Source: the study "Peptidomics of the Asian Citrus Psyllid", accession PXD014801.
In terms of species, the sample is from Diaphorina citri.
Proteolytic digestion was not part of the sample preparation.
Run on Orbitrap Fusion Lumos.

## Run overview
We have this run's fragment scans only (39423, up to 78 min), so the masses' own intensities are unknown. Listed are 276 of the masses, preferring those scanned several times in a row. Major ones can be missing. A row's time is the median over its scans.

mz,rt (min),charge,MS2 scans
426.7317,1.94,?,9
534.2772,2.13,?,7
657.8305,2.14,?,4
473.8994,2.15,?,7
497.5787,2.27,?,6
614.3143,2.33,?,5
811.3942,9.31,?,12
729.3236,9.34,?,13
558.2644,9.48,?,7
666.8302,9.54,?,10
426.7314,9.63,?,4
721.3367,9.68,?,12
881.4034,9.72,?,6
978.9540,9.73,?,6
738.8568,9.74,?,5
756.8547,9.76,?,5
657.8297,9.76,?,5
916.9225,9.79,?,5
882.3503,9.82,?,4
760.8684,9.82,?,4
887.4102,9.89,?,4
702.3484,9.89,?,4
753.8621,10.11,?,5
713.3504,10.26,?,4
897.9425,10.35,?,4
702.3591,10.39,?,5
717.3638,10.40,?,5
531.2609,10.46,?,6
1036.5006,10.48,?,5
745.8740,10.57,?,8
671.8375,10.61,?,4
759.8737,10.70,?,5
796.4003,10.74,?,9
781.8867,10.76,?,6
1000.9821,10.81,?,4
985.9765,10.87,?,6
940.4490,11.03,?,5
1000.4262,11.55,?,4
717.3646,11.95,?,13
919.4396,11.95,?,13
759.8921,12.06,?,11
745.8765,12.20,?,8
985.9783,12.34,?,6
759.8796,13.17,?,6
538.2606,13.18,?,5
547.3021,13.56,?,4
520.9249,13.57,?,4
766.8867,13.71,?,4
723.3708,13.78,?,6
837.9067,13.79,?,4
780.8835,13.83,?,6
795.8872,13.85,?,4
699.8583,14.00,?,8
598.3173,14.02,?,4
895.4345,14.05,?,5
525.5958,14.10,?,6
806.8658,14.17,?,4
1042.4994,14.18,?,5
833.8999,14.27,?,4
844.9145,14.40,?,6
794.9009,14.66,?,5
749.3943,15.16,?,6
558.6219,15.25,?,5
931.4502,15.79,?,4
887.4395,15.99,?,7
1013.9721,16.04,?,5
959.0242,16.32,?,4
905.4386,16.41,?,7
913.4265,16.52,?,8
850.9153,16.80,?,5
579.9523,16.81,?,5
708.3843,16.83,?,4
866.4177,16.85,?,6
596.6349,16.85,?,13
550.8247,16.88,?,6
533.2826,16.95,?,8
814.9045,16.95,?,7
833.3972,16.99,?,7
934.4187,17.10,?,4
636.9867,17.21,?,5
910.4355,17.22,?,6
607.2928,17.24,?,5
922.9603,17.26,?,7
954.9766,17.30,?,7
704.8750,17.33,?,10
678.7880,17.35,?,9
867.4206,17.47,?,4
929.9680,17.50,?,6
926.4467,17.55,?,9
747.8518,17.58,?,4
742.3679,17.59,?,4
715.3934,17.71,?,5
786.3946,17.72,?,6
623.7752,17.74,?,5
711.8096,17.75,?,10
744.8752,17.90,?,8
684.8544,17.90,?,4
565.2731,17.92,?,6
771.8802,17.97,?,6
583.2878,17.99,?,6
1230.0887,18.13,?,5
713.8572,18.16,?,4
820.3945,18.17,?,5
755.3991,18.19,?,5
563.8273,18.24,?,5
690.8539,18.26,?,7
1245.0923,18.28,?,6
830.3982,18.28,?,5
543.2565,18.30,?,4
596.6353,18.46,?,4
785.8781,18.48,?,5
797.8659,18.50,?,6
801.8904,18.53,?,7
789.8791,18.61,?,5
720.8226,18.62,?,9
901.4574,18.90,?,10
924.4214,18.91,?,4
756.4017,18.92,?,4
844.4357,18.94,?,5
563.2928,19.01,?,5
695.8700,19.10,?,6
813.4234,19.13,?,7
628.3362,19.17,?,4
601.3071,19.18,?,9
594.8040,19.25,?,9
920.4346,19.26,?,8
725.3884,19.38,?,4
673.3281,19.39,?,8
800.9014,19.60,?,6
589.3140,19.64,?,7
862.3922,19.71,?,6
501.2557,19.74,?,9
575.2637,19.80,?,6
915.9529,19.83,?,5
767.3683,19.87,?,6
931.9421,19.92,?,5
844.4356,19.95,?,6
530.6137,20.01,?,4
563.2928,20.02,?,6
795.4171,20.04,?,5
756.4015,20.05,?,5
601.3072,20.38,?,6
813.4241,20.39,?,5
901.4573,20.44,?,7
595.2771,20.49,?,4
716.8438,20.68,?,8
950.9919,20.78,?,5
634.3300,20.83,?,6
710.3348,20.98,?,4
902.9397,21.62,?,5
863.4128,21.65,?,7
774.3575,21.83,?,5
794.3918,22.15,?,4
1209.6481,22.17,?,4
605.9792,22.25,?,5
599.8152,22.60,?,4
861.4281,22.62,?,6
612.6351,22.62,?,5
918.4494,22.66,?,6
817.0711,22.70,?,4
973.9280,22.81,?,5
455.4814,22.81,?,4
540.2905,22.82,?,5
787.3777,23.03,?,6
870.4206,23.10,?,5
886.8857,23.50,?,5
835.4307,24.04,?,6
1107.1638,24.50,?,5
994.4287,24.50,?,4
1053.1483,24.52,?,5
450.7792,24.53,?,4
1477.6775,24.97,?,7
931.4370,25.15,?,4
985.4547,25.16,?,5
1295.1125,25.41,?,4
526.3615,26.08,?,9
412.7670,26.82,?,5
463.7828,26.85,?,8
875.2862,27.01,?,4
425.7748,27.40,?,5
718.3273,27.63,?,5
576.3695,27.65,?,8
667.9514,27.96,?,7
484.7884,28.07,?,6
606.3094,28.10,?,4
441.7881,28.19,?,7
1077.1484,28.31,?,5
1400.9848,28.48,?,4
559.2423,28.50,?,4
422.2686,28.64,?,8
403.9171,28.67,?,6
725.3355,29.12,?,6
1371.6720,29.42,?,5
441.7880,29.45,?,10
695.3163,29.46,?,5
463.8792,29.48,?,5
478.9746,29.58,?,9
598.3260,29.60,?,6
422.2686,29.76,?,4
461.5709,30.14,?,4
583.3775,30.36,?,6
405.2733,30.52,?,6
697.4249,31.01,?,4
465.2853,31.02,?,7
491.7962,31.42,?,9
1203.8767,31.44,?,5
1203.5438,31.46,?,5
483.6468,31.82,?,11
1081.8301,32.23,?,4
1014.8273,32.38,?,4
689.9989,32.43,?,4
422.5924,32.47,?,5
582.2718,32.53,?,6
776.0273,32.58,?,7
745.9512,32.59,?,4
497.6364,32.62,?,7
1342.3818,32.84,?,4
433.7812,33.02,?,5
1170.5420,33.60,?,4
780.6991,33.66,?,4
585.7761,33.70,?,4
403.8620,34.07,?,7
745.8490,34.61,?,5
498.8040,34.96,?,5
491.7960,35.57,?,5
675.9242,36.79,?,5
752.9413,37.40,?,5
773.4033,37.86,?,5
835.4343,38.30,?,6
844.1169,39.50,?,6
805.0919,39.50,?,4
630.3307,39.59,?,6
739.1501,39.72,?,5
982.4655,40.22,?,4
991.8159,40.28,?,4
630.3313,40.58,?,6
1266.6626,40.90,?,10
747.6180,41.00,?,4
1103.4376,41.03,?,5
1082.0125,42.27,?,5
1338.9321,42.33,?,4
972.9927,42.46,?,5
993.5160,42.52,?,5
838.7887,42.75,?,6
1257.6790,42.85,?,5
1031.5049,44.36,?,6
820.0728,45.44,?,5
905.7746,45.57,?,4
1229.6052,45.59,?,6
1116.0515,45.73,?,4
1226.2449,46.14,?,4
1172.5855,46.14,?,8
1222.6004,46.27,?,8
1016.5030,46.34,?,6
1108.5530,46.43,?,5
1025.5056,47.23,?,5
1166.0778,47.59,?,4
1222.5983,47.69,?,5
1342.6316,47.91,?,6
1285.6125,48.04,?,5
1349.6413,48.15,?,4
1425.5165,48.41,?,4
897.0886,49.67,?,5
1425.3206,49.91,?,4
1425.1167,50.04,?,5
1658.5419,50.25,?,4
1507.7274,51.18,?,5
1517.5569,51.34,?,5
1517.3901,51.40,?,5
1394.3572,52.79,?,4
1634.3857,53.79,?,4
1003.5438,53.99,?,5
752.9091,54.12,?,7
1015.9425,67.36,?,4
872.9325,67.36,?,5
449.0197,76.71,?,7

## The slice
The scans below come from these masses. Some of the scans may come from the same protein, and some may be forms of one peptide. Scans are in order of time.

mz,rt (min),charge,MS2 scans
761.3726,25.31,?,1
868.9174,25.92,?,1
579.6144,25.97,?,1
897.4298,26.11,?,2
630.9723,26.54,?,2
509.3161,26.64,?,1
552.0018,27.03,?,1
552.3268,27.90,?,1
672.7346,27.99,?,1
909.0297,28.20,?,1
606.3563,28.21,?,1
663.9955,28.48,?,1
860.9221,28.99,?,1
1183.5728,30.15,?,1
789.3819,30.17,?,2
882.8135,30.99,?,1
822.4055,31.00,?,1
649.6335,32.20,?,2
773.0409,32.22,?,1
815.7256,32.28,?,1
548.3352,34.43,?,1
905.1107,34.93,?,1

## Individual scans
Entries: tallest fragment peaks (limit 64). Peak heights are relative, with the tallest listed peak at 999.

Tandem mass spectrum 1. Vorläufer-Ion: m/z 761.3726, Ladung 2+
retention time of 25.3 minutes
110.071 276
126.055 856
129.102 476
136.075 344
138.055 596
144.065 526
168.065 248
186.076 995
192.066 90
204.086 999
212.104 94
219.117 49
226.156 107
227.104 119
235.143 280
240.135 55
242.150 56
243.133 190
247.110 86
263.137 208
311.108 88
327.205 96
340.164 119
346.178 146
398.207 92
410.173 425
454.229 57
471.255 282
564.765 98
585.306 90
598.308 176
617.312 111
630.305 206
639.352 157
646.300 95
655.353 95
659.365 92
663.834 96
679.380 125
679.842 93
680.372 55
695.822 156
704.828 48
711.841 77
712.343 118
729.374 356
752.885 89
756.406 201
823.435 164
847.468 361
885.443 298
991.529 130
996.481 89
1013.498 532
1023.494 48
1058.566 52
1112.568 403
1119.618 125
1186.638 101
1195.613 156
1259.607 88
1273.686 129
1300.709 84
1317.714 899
Marked peaks:
398.207 → y3 +HEI
655.353 → y5 +RT
756.406 → y6 +T
885.443 → y7 +E
1013.498 → y8 +Q
1112.568 → y9 +V
1259.607 → y10 +M[+15.9949]
630.305 → y10++
711.841 → y11++ +Y
263.137 → b2 +VY
410.173 → b3 +M[+15.9949]
1023.494 → b8
695.822 → b11++ +THE
243.133 → y2-H2O
996.481 → y8-NH3
1195.613 → y10-CH4SO
598.308 → y10-CH4SO++
679.842 → y11-CH4SO++
346.178 → b3-CH4SO
235.143 → a2
729.374 → prec-CH4SO++
110.071 → H immonium
136.075 → Y immonium
712.343 → y11++ M+1
Peptide matches:
  VYM[+15.9949]VQETRTHEI - 99%
Protein: Paramyosin, long form (LOC103508718, A0A3Q0IRX6)

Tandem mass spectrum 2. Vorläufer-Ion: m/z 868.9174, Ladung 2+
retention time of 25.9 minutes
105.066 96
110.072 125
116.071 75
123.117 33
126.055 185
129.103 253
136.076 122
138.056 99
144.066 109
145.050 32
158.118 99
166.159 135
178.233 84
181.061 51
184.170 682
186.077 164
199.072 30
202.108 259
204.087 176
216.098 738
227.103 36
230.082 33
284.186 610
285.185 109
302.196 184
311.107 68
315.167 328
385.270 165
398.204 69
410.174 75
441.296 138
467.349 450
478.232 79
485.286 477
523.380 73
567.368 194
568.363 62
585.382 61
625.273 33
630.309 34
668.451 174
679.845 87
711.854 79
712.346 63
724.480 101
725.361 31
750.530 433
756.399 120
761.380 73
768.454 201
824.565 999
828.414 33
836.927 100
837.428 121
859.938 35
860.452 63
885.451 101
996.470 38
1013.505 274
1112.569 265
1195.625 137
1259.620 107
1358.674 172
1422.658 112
Compared with scan 1, this peptide measures about 215.09 Da heavier. Recurring here: scan 1's y3, y6, y7, y8, y9, y10 and y10++. Shifted by that mass: scan 1's b2 to 478.232 (b4 here), b3 to 625.273 (b5 here).
Marked peaks:
398.204 → y3 +HEI
756.399 → y6 +TRT
885.451 → y7 +E
1013.505 → y8 +Q
1112.569 → y9 +V
1259.620 → y10 +M[+15.9949]
630.309 → y10++
1422.658 → y11 +Y
761.380 → y12++ +V
216.098 → b2 +SQ
315.167 → b3 +V
478.232 → b4 +Y
625.273 → b5 +M[+15.9949]
996.470 → y8-NH3
1358.674 → y11-CH4SO
199.072 → b2-NH3
410.174 → internal VYM[+15.9949]
110.072 → H immonium
136.076 → Y immonium
Peptide matches:
  SQVYM[+15.9949]VQETRTHEI - 99%
Protein: Paramyosin, long form (LOC103508718, A0A3Q0IRX6)

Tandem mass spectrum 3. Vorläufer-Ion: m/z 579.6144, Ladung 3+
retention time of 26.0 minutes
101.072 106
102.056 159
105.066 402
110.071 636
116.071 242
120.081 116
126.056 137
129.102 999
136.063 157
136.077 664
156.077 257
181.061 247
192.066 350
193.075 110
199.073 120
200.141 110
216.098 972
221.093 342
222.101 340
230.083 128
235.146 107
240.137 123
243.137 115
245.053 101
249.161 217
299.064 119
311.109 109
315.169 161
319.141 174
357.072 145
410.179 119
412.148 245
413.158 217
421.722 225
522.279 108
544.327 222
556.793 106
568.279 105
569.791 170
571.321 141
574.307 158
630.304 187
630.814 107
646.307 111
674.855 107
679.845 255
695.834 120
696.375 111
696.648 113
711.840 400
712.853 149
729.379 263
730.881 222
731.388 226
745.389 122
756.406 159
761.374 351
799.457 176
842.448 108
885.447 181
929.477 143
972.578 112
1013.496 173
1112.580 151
The same neutral mass as scan 2, in a different charge state and at about the same time. Shared peaks include scan 2's b2, b3, y6, y7, y8, y9, y10++ and y12++.
Marked peaks:
756.406 → y6
885.447 → y7 +E
1013.496 → y8 +Q
1112.580 → y9 +V
556.793 → y9++
630.304 → y10++ +M[+15.9949]
711.840 → y11++ +Y
761.374 → y12++ +V
216.098 → b2 +SQ
315.169 → b3 +V
243.137 → y2-H2O
679.845 → y11-CH4SO++
729.379 → y12-CH4SO++
199.073 → b2-NH3
410.179 → internal VYM[+15.9949]
101.072 → Q immonium
102.056 → E immonium
110.071 → H immonium
136.077 → Y immonium
Peptide matches:
  SQVYM[+15.9949]VQETRTHEI - 99%
Protein: Paramyosin, long form (LOC103508718, A0A3Q0IRX6)

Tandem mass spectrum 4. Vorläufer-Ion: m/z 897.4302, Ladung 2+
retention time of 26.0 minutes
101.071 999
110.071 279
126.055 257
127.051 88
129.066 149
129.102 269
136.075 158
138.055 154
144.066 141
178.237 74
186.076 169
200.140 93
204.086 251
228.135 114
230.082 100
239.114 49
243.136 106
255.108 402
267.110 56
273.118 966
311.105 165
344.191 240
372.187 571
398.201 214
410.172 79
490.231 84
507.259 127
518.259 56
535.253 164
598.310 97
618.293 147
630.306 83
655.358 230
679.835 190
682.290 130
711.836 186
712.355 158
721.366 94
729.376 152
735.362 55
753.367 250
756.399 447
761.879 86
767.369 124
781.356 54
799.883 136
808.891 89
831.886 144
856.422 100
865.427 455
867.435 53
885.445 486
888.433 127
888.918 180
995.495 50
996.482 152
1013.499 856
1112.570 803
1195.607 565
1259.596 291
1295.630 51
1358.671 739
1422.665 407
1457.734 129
Relative to scan 3, the neutral mass is about 57.02 Da heavier. Shared peaks include scan 3's y6, y7, y8, y9, y10++ and y11++. Moved by the same mass: scan 3's b2 to 273.118 (b3 here), b3 to 372.187 (b4 here).
Marked peaks:
398.201 → y3 +HEI
655.358 → y5 +RT
756.399 → y6 +T
885.445 → y7 +E
1013.499 → y8 +Q
507.259 → y8++
1112.570 → y9 +V
1259.596 → y10 +M[+15.9949]
630.306 → y10++
1422.665 → y11 +Y
711.836 → y11++
273.118 → b3 +GSQ
372.187 → b4 +V
535.253 → b5 +Y
682.290 → b6 +M[+15.9949]
781.356 → b7 +V
1295.630 → b11
767.369 → b13++ +TH
831.886 → b14++ +E
243.136 → y2-H2O
867.435 → y7-H2O
995.495 → y8-H2O
996.482 → y8-NH3
1195.607 → y10-CH4SO
598.310 → y10-CH4SO++
1358.671 → y11-CH4SO
679.835 → y11-CH4SO++
1457.734 → y12-CH4SO
127.051 → b2-H2O
255.108 → b3-H2O
344.191 → a4
865.427 → prec-CH4SO++
888.433 → prec-H2O++
888.918 → prec-NH3++
200.140 → internal QV-CO
228.135 → internal QV
239.114 → internal TH
267.110 → internal HE
311.105 → internal YM[+15.9949]
410.172 → internal VYM[+15.9949]
101.071 → Q immonium
110.071 → H immonium
136.075 → Y immonium
Peptide matches:
  GSQVYM[+15.9949]VQETRTHEI - 99%
Protein: Paramyosin, long form (LOC103508718, A0A3Q0IRX6)

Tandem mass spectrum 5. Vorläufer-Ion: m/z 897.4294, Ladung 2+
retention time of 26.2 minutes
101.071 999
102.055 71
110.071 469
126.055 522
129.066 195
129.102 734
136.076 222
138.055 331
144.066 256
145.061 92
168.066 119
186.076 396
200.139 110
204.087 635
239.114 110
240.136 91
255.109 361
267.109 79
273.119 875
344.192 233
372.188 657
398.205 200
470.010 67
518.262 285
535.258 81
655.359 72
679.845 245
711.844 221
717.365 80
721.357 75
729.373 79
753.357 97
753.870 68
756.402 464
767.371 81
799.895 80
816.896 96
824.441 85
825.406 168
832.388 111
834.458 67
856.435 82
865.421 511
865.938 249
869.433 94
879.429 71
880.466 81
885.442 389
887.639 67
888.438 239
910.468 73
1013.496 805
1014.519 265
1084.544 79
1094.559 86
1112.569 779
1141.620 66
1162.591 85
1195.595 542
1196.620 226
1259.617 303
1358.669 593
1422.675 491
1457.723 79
The same precursor as scan 4 and at about the same time. Recurring here: that scan's y5, y6, y7, y8, y9, y10, y11 and y11++.
Marked peaks:
398.205 → y3 +HEI
655.359 → y5 +RT
756.402 → y6 +T
885.442 → y7 +E
1013.496 → y8 +Q
1112.569 → y9 +V
1259.617 → y10 +M[+15.9949]
1422.675 → y11 +Y
711.844 → y11++
825.406 → y13++ +QV
145.061 → b2 +GS
273.119 → b3 +Q
372.188 → b4 +V
535.258 → b5 +Y
767.371 → b13++
1094.559 → y9-H2O
1358.669 → y11-CH4SO
679.845 → y11-CH4SO++
816.896 → y13-NH3++
255.109 → b3-H2O
717.365 → b7-CH4SO
344.192 → a4
888.438 → prec-H2O++
239.114 → internal TH
267.109 → internal HE
101.071 → Q immonium
102.055 → E immonium
110.071 → H immonium
136.076 → Y immonium
Peptide matches:
  GSQVYM[+15.9949]VQETRTHEI - 99%
Protein: Paramyosin, long form (LOC103508718, A0A3Q0IRX6)

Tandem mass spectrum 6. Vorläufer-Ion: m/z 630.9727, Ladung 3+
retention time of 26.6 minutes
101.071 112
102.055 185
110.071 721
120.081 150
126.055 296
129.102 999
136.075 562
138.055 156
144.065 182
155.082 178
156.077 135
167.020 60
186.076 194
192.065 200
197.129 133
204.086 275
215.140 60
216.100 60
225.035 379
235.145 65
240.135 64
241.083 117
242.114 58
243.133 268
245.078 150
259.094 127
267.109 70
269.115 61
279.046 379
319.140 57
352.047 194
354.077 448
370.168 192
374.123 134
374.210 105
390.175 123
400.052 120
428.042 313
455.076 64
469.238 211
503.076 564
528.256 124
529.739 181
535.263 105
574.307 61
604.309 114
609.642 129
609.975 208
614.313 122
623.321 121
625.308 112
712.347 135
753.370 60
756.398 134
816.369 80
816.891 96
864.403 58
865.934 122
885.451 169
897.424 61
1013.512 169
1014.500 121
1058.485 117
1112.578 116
Relative to scan 4, this peptide measures about 97.05 Da heavier. Shared peaks include scan 4's y6, y7, y8 and y9. Shifted by that mass: that scan's b3 to 370.168 (b4 here), b4 to 469.238 (b5 here).
Marked peaks:
756.398 → y6
885.451 → y7 +E
1013.512 → y8 +Q
1112.578 → y9 +V
897.424 → y15++
155.082 → b2 +PG
242.114 → b3 +S
370.168 → b4 +Q
469.238 → b5 +V
243.133 → y2-H2O
816.891 → y13-NH3++
609.642 → prec-CH4SO+++
625.308 → prec-NH3+++
101.071 → Q immonium
102.055 → E immonium
110.071 → H immonium
136.075 → Y immonium
609.975 → prec-CH4SO+++ M+1
Peptide matches:
  PGSQVYM[+15.9949]VQETRTHEI - 99%
Protein: Paramyosin, long form (LOC103508718, A0A3Q0IRX6)

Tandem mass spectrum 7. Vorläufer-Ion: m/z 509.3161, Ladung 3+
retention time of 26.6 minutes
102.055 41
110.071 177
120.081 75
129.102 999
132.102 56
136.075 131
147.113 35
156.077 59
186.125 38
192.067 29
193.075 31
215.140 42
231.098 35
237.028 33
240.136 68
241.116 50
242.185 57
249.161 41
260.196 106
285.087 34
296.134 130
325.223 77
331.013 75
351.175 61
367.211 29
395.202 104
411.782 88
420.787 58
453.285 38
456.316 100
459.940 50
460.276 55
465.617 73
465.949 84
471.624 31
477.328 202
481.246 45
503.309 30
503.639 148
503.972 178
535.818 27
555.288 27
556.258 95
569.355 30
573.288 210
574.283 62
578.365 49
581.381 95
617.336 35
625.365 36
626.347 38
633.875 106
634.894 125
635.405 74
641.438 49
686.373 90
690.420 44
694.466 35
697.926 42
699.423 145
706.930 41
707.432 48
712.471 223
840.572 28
Marked peaks:
132.102 → y1 +I
260.196 → y2 +K
456.316 → y4 +PV
641.438 → y6 +GK
712.471 → y7 +A
840.572 → y8 +K
420.787 → y8++
477.328 → y9++ +L
578.365 → y11++ +SD
634.894 → y12++ +L
699.423 → y13++ +E
573.288 → b5
686.373 → b6 +L
535.818 → b10++
633.875 → b12++ +PV
697.926 → b13++ +K
242.185 → y2-H2O
569.355 → y11-H2O++
690.420 → y13-H2O++
240.136 → b2-H2O
241.116 → b2-NH3
555.288 → b5-H2O
556.258 → b5-NH3
625.365 → b12-NH3++
503.309 → prec-H2O+++
503.639 → prec-NH3+++
325.223 → internal KPV
102.055 → E immonium
503.972 → prec-NH3+++ M+1
Peptide matches:
  KELSDLKAGKPVKI - 99%
Protein: Ejaculatory bulb-specific protein 3-like (LOC108253528, A0A1S4ELV4)

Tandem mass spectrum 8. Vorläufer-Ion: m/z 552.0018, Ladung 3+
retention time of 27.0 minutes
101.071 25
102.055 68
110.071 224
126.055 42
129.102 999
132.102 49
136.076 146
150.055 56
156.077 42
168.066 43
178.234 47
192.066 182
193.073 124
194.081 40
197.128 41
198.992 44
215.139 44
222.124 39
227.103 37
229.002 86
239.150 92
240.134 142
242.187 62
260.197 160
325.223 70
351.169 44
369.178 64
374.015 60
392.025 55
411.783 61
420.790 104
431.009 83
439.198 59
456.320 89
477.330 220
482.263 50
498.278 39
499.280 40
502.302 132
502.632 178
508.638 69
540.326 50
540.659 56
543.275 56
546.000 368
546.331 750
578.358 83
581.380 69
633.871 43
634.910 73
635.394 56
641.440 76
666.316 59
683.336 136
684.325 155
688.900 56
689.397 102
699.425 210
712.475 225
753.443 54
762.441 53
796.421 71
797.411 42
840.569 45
Compared with scan 7, the neutral mass is about 128.06 Da heavier. The peaks in common include that scan's y6, y7, y8, y8++, y9++, y11++, y12++ and y13++.
Marked peaks:
132.102 → y1 +I
260.197 → y2 +K
456.320 → y4 +PV
641.440 → y6 +GK
712.475 → y7 +A
840.569 → y8 +K
420.790 → y8++
477.330 → y9++ +L
578.358 → y11++ +SD
634.910 → y12++ +L
699.425 → y13++ +E
499.280 → b4
242.187 → y2-H2O
239.150 → b2-H2O
240.134 → b2-NH3
369.178 → b3-NH3
482.263 → b4-NH3
683.336 → b6-H2O
684.325 → b6-NH3
796.421 → b7-H2O
797.411 → b7-NH3
498.278 → b9-H2O++
688.900 → b13-H2O++
689.397 → b13-NH3++
753.443 → b14-NH3++
101.071 → a1
546.000 → prec-H2O+++
546.331 → prec-NH3+++
197.128 → internal PV
325.223 → internal KPV
102.055 → E immonium
Peptide matches:
  QKELSDLKAGKPVKI - 99%
Protein: Ejaculatory bulb-specific protein 3-like (LOC108253528, A0A1S4ELV4)

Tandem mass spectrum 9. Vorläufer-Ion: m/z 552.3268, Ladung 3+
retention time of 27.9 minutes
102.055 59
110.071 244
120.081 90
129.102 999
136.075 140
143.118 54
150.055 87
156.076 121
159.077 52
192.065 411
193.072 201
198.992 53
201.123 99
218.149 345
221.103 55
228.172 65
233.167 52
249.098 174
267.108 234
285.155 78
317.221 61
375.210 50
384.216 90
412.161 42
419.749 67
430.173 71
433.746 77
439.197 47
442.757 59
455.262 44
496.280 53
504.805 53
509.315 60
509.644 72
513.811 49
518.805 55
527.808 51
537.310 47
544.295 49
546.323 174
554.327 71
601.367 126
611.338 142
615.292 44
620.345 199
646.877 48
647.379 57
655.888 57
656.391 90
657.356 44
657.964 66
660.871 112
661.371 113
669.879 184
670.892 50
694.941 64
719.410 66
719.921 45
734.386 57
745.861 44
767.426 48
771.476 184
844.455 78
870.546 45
Marked peaks:
218.149 → y2 +KA
317.221 → y3 +V
601.367 → y6 +ANV
771.476 → y8 +GI
870.546 → y9 +V
694.941 → y13++
509.315 → y14+++ +H
267.108 → b2 +EH
430.173 → b3 +Y
442.757 → b7++
527.808 → b9++ +GI
620.345 → b11++ +AN
669.879 → b12++ +V
719.410 → b13++ +V
201.123 → y2-NH3
249.098 → b2-H2O
412.161 → b3-H2O
767.426 → b6-H2O
384.216 → b6-H2O++
433.746 → b7-H2O++
518.805 → b9-H2O++
554.327 → b10-H2O++
611.338 → b11-H2O++
660.871 → b12-H2O++
661.371 → b12-NH3++
102.055 → a1
546.323 → prec-H2O+++
228.172 → internal KV
285.155 → internal ANV
110.071 → H immonium
136.075 → Y immonium
Peptide matches:
  EHYKKVVGIANVVKA - 99%
Protein: Flavin reductase (NADPH) (LOC103508417, A0A3Q0IRD8)

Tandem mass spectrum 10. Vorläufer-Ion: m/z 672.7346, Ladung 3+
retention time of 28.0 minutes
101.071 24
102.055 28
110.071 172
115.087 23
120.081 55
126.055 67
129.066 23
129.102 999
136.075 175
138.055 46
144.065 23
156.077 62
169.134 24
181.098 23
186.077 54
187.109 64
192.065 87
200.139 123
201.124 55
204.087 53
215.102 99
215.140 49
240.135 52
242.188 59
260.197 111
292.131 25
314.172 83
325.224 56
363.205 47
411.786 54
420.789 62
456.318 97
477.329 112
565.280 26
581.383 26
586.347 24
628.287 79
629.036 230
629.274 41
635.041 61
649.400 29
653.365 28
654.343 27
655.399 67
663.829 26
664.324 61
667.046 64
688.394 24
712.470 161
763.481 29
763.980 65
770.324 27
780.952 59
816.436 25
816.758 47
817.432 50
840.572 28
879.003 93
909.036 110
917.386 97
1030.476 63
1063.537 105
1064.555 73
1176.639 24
Against scan 8, the neutral mass is about 362.20 Da heavier. The peaks in common include that scan's y2, y4, y7, y8, y8++ and y9++.
Marked peaks:
260.197 → y2 +KI
456.318 → y4 +PV
712.470 → y7 +AGK
840.572 → y8 +K
420.789 → y8++
477.329 → y9++ +L
763.481 → y14++
909.036 → y16++ +YQ
200.139 → b2 +AK
363.205 → b3 +Y
1063.537 → b9
1176.639 → b10 +L
688.394 → b12++ +KA
780.952 → b14++ +GK
879.003 → b16++ +PV
242.188 → y2-H2O
667.046 → prec-NH3+++
325.224 → internal KPV
101.071 → Q immonium
102.055 → E immonium
136.075 → Y immonium
Peptide matches:
  AKYQKELSDLKAGKPVKI - 99%
Protein: Ejaculatory bulb-specific protein 3-like (LOC108253528, A0A1S4ELV4)

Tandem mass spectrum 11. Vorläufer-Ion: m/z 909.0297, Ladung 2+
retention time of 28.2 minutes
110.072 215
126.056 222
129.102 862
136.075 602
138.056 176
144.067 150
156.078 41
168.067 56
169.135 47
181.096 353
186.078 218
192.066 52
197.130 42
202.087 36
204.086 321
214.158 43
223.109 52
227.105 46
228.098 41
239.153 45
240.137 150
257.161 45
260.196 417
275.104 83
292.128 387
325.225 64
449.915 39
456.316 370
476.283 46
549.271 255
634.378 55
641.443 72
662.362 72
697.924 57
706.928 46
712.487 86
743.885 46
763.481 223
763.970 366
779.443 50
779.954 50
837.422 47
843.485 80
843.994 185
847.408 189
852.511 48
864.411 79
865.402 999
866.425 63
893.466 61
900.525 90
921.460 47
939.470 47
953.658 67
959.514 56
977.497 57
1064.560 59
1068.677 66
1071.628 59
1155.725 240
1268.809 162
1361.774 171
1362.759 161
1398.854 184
Against scan 8, this peptide measures about 163.06 Da heavier. The peaks in common include scan 8's y2, y4, y6 and y7.
Marked peaks:
260.196 → y2 +KI
456.316 → y4 +PV
641.443 → y6 +GK
712.487 → y7 +A
953.658 → y9 +LK
1068.677 → y10 +D
1155.725 → y11 +S
1268.809 → y12 +L
763.481 → y14++ +KE
292.128 → b2 +YQ
549.271 → b4 +KE
662.362 → b5 +L
864.411 → b7 +SD
977.497 → b8 +L
1361.774 → b12
779.443 → b14++ +PV
843.485 → b15++ +K
275.104 → b2-NH3
900.525 → prec-NH3++
257.161 → internal KAG
325.225 → internal KPV
136.075 → Y immonium
Peptide matches:
  YQKELSDLKAGKPVKI - 99%
Protein: Ejaculatory bulb-specific protein 3-like (LOC108253528, A0A1S4ELV4)

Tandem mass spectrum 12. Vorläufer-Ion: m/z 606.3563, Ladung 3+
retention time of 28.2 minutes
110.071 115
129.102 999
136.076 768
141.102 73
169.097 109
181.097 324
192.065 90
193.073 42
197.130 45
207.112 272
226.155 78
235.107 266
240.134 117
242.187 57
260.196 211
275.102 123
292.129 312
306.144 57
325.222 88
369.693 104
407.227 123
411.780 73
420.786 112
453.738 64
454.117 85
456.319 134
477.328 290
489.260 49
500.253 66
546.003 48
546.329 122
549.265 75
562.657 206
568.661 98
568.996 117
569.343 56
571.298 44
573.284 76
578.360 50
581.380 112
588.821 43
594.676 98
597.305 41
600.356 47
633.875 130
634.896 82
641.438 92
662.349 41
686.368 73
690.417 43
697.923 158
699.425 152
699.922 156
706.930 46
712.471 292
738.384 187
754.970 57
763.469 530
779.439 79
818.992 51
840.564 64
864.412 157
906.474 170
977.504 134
Same neutral mass as scan 11, at another charge and at about the same time. Recurring here: that scan's b7, b8, b14++, y2, y4, y6, y7 and y14++.
Marked peaks:
260.196 → y2 +KI
456.319 → y4 +PV
641.438 → y6 +GK
712.471 → y7 +A
840.564 → y8 +K
420.786 → y8++
477.328 → y9++ +L
578.360 → y11++ +SD
634.896 → y12++ +L
699.425 → y13++ +E
763.469 → y14++ +K
292.129 → b2 +YQ
549.265 → b4 +KE
662.349 → b5 +L
864.412 → b7 +SD
977.504 → b8 +L
588.821 → b10++ +KA
779.439 → b14++
242.187 → y2-H2O
569.343 → y11-H2O++
690.417 → y13-H2O++
818.992 → y15-NH3++
275.102 → b2-NH3
600.356 → prec-H2O+++
197.130 → internal PV
226.155 → internal KP
325.222 → internal KPV
136.076 → Y immonium
699.922 → y13++ M+1
Peptide matches:
  YQKELSDLKAGKPVKI - 99%
Protein: Ejaculatory bulb-specific protein 3-like (LOC108253528, A0A1S4ELV4)

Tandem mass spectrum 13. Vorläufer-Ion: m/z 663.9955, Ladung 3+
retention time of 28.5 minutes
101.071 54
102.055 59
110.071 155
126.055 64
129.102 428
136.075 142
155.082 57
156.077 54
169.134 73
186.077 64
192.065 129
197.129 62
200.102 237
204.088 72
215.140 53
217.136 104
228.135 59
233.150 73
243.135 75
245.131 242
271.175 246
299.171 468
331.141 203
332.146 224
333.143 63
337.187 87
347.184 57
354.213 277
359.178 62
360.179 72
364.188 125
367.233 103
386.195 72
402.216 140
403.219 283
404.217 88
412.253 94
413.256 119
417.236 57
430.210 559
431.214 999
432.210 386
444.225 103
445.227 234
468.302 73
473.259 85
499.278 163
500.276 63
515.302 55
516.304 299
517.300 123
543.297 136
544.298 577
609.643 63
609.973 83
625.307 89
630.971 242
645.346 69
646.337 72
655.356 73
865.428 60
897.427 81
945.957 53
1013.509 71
Against scan 4, this peptide measures about 196.12 Da heavier. Recurring here: scan 4's y5 and y8. Shifted by that mass, divided by the ion's charge: that scan's b13++ to 865.428 (b15++ here).
Marked peaks:
655.356 → y5
1013.509 → y8 +QET
897.427 → y15++
945.957 → y16++ +P
630.971 → y16+++
197.129 → b2 +VP
865.428 → b15++
243.135 → y2-H2O
169.134 → a2
101.071 → Q immonium
102.055 → E immonium
110.071 → H immonium
136.075 → Y immonium
Peptide matches:
  VPGSQVYM[+15.9949]VQETRTHEI - 90%
Protein: Paramyosin, long form (LOC103508718, A0A3Q0IRX6)

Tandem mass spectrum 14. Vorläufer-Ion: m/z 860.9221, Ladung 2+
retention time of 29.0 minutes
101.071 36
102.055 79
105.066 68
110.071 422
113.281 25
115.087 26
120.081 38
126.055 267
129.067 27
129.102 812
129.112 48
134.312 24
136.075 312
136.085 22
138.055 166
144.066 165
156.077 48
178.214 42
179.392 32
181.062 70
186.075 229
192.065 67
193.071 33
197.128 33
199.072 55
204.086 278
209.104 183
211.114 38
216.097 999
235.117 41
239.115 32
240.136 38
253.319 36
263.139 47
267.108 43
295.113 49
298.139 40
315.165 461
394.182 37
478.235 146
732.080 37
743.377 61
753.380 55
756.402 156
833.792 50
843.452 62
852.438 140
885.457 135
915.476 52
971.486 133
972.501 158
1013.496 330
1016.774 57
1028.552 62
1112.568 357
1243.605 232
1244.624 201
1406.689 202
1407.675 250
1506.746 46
Relative to scan 2, this peptide measures about 15.99 Da lighter. Recurring here: that scan's b2, b3, b4, y6, y7, y8 and y9. Moved by the same mass, divided by the ion's charge: scan 2's y10 to 1243.605, y11 to 1406.689, y12++ to 753.380.
Marked peaks:
756.402 → y6
885.457 → y7 +E
1013.496 → y8 +Q
1112.568 → y9 +V
1243.605 → y10 +M
1406.689 → y11 +Y
753.380 → y12++ +V
216.097 → b2 +SQ
315.165 → b3 +V
478.235 → b4 +Y
199.072 → b2-NH3
298.139 → b3-NH3
239.115 → internal TH
263.139 → internal VY
267.108 → internal HE
295.113 → internal YM
394.182 → internal VYM
101.071 → Q immonium
102.055 → E immonium
110.071 → H immonium
129.112 → R immonium
136.075 → Y immonium
Peptide matches:
  SQVYMVQETRTHEI - 99%
Protein: Paramyosin, long form (LOC103508718, A0A3Q0IRX6)

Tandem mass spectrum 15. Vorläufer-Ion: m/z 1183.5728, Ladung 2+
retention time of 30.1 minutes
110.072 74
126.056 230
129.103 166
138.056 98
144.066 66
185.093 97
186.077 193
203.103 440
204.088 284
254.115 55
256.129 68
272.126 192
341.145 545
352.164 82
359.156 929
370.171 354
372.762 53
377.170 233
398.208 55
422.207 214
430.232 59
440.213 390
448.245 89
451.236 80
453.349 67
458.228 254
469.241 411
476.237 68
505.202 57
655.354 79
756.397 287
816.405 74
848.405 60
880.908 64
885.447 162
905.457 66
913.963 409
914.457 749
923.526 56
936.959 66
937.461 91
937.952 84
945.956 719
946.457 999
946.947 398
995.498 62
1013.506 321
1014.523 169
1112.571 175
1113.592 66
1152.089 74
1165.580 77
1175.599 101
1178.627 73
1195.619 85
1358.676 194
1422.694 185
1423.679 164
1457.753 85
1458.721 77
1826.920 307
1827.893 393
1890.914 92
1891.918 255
Relative to scan 13, this peptide measures about 376.17 Da heavier. Recurring here: that scan's y5, y8 and y16++.
Marked peaks:
398.208 → y3 +HEI
655.354 → y5 +RT
756.397 → y6 +T
885.447 → y7 +E
1013.506 → y8 +Q
1112.571 → y9 +V
1422.694 → y11 +YM[+15.9949]
1890.914 → y16
945.956 → y16++
995.498 → y17++ +V
203.103 → b2 +TT
377.170 → b4 +SS
476.237 → b5 +V
1195.619 → y10-CH4SO
1358.676 → y11-CH4SO
1457.753 → y12-CH4SO
816.405 → y13-H2O++
1826.920 → y16-CH4SO
913.963 → y16-CH4SO++
936.959 → y16-H2O++
185.093 → b2-H2O
272.126 → b3-H2O
359.156 → b4-H2O
458.228 → b5-H2O
448.245 → a5
370.171 → internal PGSQ
469.241 → internal PGSQV
110.072 → H immonium
914.457 → y16-CH4SO++ M+1
937.461 → y16-H2O++ M+1
946.457 → y16++ M+1
Peptide matches:
  TTSSVPGSQVYM[+15.9949]VQETRTHEI - 99%
Protein: Paramyosin, long form (LOC103508718, A0A3Q0IRX6)

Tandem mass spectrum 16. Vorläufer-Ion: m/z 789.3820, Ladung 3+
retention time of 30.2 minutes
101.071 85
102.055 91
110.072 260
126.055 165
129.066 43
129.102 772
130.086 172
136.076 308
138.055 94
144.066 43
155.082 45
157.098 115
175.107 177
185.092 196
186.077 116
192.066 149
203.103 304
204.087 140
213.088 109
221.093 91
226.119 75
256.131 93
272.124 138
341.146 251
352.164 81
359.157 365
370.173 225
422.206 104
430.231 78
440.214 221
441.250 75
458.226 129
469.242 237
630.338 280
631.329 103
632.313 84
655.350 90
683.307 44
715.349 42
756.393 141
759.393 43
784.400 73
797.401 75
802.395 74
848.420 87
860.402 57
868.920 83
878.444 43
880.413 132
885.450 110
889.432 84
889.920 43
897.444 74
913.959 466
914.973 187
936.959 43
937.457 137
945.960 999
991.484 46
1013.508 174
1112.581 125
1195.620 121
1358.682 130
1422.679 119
The same neutral mass as scan 15, at another charge and at about the same time. The peaks in common include scan 15's b2, y5, y6, y7, y8, y9, y11 and y16++.
Marked peaks:
655.350 → y5
756.393 → y6 +T
885.450 → y7 +E
1013.508 → y8 +Q
1112.581 → y9 +V
1422.679 → y11 +YM[+15.9949]
868.920 → y14++ +SQV
897.444 → y15++ +G
945.960 → y16++ +P
203.103 → b2 +TT
1195.620 → y10-CH4SO
1358.682 → y11-CH4SO
860.402 → y14-NH3++
913.959 → y16-CH4SO++
936.959 → y16-H2O++
937.457 → y16-NH3++
185.092 → b2-H2O
272.124 → b3-H2O
359.157 → b4-H2O
458.226 → b5-H2O
175.107 → a2
155.082 → internal PG
370.173 → internal PGSQ
469.242 → internal PGSQV
101.071 → Q immonium
102.055 → E immonium
110.072 → H immonium
136.076 → Y immonium
Peptide matches:
  TTSSVPGSQVYM[+15.9949]VQETRTHEI - 99%
Protein: Paramyosin, long form (LOC103508718, A0A3Q0IRX6)

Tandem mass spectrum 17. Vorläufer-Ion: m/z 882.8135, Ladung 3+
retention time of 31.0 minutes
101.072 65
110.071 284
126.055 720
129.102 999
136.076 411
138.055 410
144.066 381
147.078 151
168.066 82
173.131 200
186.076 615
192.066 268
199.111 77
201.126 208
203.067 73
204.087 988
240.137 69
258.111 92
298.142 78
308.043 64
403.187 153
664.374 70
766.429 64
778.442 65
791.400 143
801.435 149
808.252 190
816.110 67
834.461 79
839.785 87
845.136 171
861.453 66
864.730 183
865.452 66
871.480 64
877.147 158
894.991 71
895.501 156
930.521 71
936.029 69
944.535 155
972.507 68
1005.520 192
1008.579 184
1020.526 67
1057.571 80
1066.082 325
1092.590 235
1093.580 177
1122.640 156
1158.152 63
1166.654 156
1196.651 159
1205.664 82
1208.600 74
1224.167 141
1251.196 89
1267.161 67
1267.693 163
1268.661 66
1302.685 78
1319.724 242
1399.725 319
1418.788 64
Marked peaks:
147.078 → y1 +Q
801.435 → y6
1092.590 → y8 +YK
1205.664 → y9 +I
1319.724 → y10 +N
1418.788 → y11 +V
894.991 → y14++ +NQK
944.535 → y15++ +V
1008.579 → y16++ +K
1066.082 → y17++ +D
1122.640 → y18++ +L
816.110 → y20+++ +DS
201.126 → b2 +LS
403.187 → b4 +DS
972.507 → b9
664.374 → b12++ +QKV
258.111 → y2-H2O
1302.685 → y10-NH3
936.029 → y15-NH3++
1057.571 → y17-NH3++
298.142 → b3-H2O
173.131 → a2
877.147 → prec-NH3+++
101.072 → Q immonium
136.076 → Y immonium
Peptide matches:
  LSDSLDKVNQKVNIYKRQLQEQ - 99%
Protein: Paramyosin, long form (LOC103508718, A0A3Q0IRX6)

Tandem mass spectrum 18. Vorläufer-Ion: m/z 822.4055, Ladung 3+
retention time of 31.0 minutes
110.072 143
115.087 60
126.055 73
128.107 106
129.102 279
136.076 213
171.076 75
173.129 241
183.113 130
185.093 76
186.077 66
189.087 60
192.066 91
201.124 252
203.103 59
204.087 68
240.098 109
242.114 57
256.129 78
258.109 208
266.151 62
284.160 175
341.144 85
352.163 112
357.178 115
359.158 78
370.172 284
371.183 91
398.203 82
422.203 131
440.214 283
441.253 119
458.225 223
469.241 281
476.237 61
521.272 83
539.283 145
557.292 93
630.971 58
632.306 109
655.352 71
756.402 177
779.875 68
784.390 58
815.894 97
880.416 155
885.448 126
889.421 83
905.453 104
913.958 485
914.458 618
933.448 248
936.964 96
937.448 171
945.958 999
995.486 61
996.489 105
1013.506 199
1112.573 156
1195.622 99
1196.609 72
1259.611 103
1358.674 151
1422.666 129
Against scan 15, this peptide measures about 99.06 Da heavier. Shared peaks include that scan's y5, y6, y7, y8, y9, y11, y16++ and y17++. Shifted by that mass: scan 15's b4 to 476.237 (b5 here).
Marked peaks:
398.203 → y3 +HEI
655.352 → y5 +RT
756.402 → y6 +T
885.448 → y7 +E
1013.506 → y8 +Q
1112.573 → y9 +V
1259.611 → y10 +M[+15.9949]
1422.666 → y11 +Y
945.958 → y16++
995.486 → y17++ +V
201.124 → b2 +VT
476.237 → b5 +TSS
996.489 → y8-NH3
1358.674 → y11-CH4SO
913.958 → y16-CH4SO++
936.964 → y16-H2O++
937.448 → y16-NH3++
183.113 → b2-H2O
284.160 → b3-H2O
458.225 → b5-H2O
557.292 → b6-H2O
173.129 → a2
171.076 → internal TS-H2O
185.093 → internal TT-H2O
189.087 → internal TS
203.103 → internal TT
240.098 → internal QE-H2O
242.114 → internal PGS
258.109 → internal QE
341.144 → internal QET-H2O
357.178 → internal VQE
359.158 → internal QET
370.172 → internal PGSQ
469.241 → internal PGSQV
632.306 → internal PGSQVY
110.072 → H immonium
136.076 → Y immonium
914.458 → y16-CH4SO++ M+1
Peptide matches:
  VTTSSVPGSQVYM[+15.9949]VQETRTHEI - 99%
Protein: Paramyosin, long form (LOC103508718, A0A3Q0IRX6)

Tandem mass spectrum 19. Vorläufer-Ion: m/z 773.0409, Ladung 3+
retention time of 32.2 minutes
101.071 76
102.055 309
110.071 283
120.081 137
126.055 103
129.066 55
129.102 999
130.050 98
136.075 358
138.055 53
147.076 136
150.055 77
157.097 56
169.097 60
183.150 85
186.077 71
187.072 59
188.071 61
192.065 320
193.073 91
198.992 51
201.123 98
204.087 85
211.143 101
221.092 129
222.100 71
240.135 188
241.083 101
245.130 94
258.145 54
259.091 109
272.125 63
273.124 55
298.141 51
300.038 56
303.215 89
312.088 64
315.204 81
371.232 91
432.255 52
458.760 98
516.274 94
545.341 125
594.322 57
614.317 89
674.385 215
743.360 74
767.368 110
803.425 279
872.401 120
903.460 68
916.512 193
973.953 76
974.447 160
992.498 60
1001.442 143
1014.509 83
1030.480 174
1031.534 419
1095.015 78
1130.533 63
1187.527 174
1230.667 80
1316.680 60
Marked peaks:
303.215 → y2 +RK
432.255 → y3 +E
545.341 → y4 +L
674.385 → y5 +E
803.425 → y6 +E
916.512 → y7 +L
458.760 → y7++
1031.534 → y8 +D
516.274 → y8++
594.322 → y10++ +GV
1316.680 → y11 +E
973.953 → y17++
1030.480 → y18++ +L
1095.015 → y19++ +E
258.145 → b2 +KE
371.232 → b3 +L
614.317 → b6 +GGE
743.360 → b7 +E
872.401 → b8 +E
1001.442 → b9 +E
1187.527 → b11 +EG
129.102 → y1-H2O
1014.509 → y8-NH3
240.135 → b2-H2O
767.368 → prec-NH3+++
272.125 → internal GVD
102.055 → E immonium
974.447 → y17++ M+1
Peptide matches:
  KELGGEEEEEGVDLEELERK - 99%
Protein: Lon protease homolog (LOC103517923, A0A1S4ELY5)

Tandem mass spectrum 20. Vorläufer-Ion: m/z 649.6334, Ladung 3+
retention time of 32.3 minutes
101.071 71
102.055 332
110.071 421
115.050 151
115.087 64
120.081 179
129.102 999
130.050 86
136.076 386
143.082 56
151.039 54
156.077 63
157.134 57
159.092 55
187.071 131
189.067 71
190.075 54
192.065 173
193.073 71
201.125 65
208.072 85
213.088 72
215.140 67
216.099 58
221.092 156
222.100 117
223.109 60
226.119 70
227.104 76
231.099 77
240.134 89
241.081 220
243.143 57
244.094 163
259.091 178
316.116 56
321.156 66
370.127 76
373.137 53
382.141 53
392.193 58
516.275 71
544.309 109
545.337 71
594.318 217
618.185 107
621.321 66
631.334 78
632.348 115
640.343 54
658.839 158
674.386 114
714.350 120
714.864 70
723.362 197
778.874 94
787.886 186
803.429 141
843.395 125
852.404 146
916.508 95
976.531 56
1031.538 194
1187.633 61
Against scan 19, the neutral mass is about 370.22 Da lighter. Recurring here: scan 19's y4, y5, y6, y7, y8, y8++ and y10++. Moved by the same mass: that scan's b6 to 244.094 (b3 here), b7 to 373.137 (b4 here).
Marked peaks:
545.337 → y4
674.386 → y5 +E
803.429 → y6 +E
916.508 → y7 +L
1031.538 → y8 +D
516.275 → y8++
1187.633 → y10 +GV
594.318 → y10++
658.839 → y11++ +E
723.362 → y12++ +E
787.886 → y13++ +E
852.404 → y14++ +E
115.050 → b2 +GG
244.094 → b3 +E
373.137 → b4 +E
129.102 → y1-H2O
714.350 → y12-H2O++
778.874 → y13-H2O++
843.395 → y14-H2O++
216.099 → a3
316.116 → internal GEE
102.055 → E immonium
Peptide matches:
  GGEEEEEGVDLEELERK - 99%
Protein: Lon protease homolog (LOC103517923, A0A1S4ELY5)

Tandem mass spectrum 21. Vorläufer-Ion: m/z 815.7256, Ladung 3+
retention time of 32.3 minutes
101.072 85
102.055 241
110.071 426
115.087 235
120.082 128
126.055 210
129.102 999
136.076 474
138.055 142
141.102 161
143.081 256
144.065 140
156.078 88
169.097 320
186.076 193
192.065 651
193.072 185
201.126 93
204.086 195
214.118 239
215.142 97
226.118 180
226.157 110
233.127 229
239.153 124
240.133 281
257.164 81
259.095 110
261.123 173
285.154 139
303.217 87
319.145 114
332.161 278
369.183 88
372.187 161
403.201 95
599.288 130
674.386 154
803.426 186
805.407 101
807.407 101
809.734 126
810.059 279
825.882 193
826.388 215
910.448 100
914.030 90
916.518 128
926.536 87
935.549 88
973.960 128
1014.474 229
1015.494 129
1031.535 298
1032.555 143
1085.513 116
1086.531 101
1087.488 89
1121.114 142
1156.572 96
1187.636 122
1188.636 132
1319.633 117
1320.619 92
Against scan 19, the neutral mass is about 128.05 Da heavier. Shared peaks include that scan's y2, y5, y6, y7, y8 and y17++.
Marked peaks:
303.217 → y2 +RK
674.386 → y5 +ELE
803.426 → y6 +E
916.518 → y7 +L
1031.535 → y8 +D
1187.636 → y10 +GV
973.960 → y17++
257.164 → b2 +QK
129.102 → y1-H2O
239.153 → b2-H2O
240.133 → b2-NH3
120.082 → b2-H2O++
369.183 → b3-NH3
101.072 → a1
809.734 → prec-H2O+++
810.059 → prec-NH3+++
102.055 → E immonium
1188.636 → y10 M+1
Peptide matches:
  QKELGGEEEEEGVDLEELERK - 90%
Protein: Lon protease homolog (LOC103517923, A0A1S4ELY5)

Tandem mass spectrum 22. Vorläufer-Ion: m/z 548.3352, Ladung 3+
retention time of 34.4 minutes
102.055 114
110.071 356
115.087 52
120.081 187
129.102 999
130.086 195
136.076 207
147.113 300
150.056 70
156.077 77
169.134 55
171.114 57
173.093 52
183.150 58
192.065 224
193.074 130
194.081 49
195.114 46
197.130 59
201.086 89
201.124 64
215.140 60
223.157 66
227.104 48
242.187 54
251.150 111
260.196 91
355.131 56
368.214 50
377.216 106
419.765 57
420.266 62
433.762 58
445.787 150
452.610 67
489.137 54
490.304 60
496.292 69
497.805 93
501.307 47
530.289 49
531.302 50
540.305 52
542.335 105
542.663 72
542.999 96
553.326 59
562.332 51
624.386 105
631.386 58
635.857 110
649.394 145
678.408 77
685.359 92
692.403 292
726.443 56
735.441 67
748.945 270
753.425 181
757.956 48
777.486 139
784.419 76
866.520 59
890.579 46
Marked peaks:
147.113 → y1 +K
260.196 → y2 +L
649.394 → y5 +EFL
777.486 → y6 +K
890.579 → y7 +I
445.787 → y7++
496.292 → b4
624.386 → b5 +K
753.425 → b6 +E
377.216 → b6++
866.520 → b7 +I
433.762 → b7++
497.805 → b8++ +K
562.332 → b9++ +E
635.857 → b10++ +F
692.403 → b11++ +L
748.945 → b12++ +L
129.102 → y1-H2O
130.086 → y1-NH3
242.187 → y2-H2O
631.386 → y5-H2O
501.307 → y8-H2O++
368.214 → b6-H2O++
553.326 → b9-H2O++
542.335 → prec-H2O+++
542.663 → prec-NH3+++
102.055 → E immonium
120.081 → F immonium
542.999 → prec-NH3+++ M+1
Peptide matches:
  PREIKEIKEFLLK - 99%
Protein: Large ribosomal subunit protein eL38 (LOC103514770, A0A1S3DAN0)

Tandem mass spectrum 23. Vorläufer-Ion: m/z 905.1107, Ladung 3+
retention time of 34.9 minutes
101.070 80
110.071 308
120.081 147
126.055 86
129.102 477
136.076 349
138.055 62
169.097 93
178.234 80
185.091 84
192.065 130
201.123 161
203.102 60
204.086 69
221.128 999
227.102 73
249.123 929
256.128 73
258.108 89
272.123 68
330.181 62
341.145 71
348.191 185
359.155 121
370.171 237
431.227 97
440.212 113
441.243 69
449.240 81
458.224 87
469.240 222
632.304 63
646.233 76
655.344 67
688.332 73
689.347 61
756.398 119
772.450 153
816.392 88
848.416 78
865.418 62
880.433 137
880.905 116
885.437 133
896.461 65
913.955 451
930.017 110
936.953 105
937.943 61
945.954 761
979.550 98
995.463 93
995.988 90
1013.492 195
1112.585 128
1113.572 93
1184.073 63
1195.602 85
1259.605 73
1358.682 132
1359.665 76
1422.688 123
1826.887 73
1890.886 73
Compared with scan 18, the neutral mass is about 248.12 Da heavier. Recurring here: that scan's y5, y6, y7, y8, y9, y10, y11 and y16++. Shifted by that mass: that scan's b2 to 449.240 (b4 here).
Marked peaks:
655.344 → y5
756.398 → y6 +T
885.437 → y7 +E
1013.492 → y8 +Q
1112.585 → y9 +V
1259.605 → y10 +M[+15.9949]
1422.688 → y11 +Y
1890.886 → y16
945.954 → y16++
249.123 → b2 +TF
348.191 → b3 +V
449.240 → b4 +T
1195.602 → y10-CH4SO
816.392 → y13-H2O++
913.955 → y16-CH4SO++
936.953 → y16-H2O++
330.181 → b3-H2O
431.227 → b4-H2O
221.128 → a2
185.091 → internal TT-H2O
201.123 → internal VT
203.102 → internal TT
258.108 → internal QE
341.145 → internal QET-H2O
359.155 → internal QET
370.171 → internal PGSQ
458.224 → internal VQET
469.240 → internal PGSQV
632.304 → internal PGSQVY
101.070 → Q immonium
110.071 → H immonium
120.081 → F immonium
136.076 → Y immonium
Peptide matches:
  TFVTTSSVPGSQVYM[+15.9949]VQETRTHEI - 90%
Protein: Paramyosin, long form (LOC103508718, A0A3Q0IRX6)

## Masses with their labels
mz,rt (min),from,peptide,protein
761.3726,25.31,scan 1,VYM[+15.9949]VQETRTHEI,"Paramyosin, long form (A0A3Q0IRX6)"
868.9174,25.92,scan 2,SQVYM[+15.9949]VQETRTHEI,"Paramyosin, long form (A0A3Q0IRX6)"
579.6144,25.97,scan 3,SQVYM[+15.9949]VQETRTHEI,"Paramyosin, long form (A0A3Q0IRX6)"
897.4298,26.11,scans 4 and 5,GSQVYM[+15.9949]VQETRTHEI,"Paramyosin, long form (A0A3Q0IRX6)"
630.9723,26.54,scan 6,PGSQVYM[+15.9949]VQETRTHEI,"Paramyosin, long form (A0A3Q0IRX6)"
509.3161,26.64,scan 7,KELSDLKAGKPVKI,Ejaculatory bulb-specific protein 3-like (A0A1S4ELV4)
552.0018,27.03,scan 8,QKELSDLKAGKPVKI,Ejaculatory bulb-specific protein 3-like (A0A1S4ELV4)
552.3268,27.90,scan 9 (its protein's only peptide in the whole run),EHYKKVVGIANVVKA,Flavin reductase (NADPH) (A0A3Q0IRD8) (rests on one peptide)
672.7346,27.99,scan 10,AKYQKELSDLKAGKPVKI,Ejaculatory bulb-specific protein 3-like (A0A1S4ELV4)
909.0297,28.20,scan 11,YQKELSDLKAGKPVKI,Ejaculatory bulb-specific protein 3-like (A0A1S4ELV4)
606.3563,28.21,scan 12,YQKELSDLKAGKPVKI,Ejaculatory bulb-specific protein 3-like (A0A1S4ELV4)
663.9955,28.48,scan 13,VPGSQVYM[+15.9949]VQETRTHEI,"Paramyosin, long form (A0A3Q0IRX6)"
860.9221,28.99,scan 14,SQVYMVQETRTHEI,"Paramyosin, long form (A0A3Q0IRX6)"
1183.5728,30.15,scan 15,TTSSVPGSQVYM[+15.9949]VQETRTHEI,"Paramyosin, long form (A0A3Q0IRX6)"
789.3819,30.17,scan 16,TTSSVPGSQVYM[+15.9949]VQETRTHEI,"Paramyosin, long form (A0A3Q0IRX6)"
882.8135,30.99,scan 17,LSDSLDKVNQKVNIYKRQLQEQ,"Paramyosin, long form (A0A3Q0IRX6)"
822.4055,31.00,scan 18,VTTSSVPGSQVYM[+15.9949]VQETRTHEI,"Paramyosin, long form (A0A3Q0IRX6)"
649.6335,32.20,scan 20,GGEEEEEGVDLEELERK,Lon protease homolog (A0A1S4ELY5)
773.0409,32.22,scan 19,KELGGEEEEEGVDLEELERK,Lon protease homolog (A0A1S4ELY5)
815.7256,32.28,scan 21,QKELGGEEEEEGVDLEELERK,Lon protease homolog (A0A1S4ELY5)
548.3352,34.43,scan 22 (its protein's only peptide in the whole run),PREIKEIKEFLLK,Large ribosomal subunit protein eL38 (A0A1S3DAN0) (rests on one peptide)
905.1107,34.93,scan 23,TFVTTSSVPGSQVYM[+15.9949]VQETRTHEI,"Paramyosin, long form (A0A3Q0IRX6)"

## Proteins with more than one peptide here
- Scans 1, 2, 3, 4, 5, 6, 13, 14, 15, 16, 17, 18 and 23: 9 peptides of Paramyosin, long form (LOC103508718, A0A3Q0IRX6). These scans cover residues 1264-1285 and 1326-1349 of its 1349 residues.
- Scans 7, 8, 10, 11 and 12: 4 peptides of Ejaculatory bulb-specific protein 3-like (LOC108253528, A0A1S4ELV4). These scans cover residues 119-136 of its 136 residues.
- Scans 19, 20 and 21: 3 peptides of Lon protease homolog (LOC103517923, A0A1S4ELY5). These scans cover residues 123-143 of its 665 residues.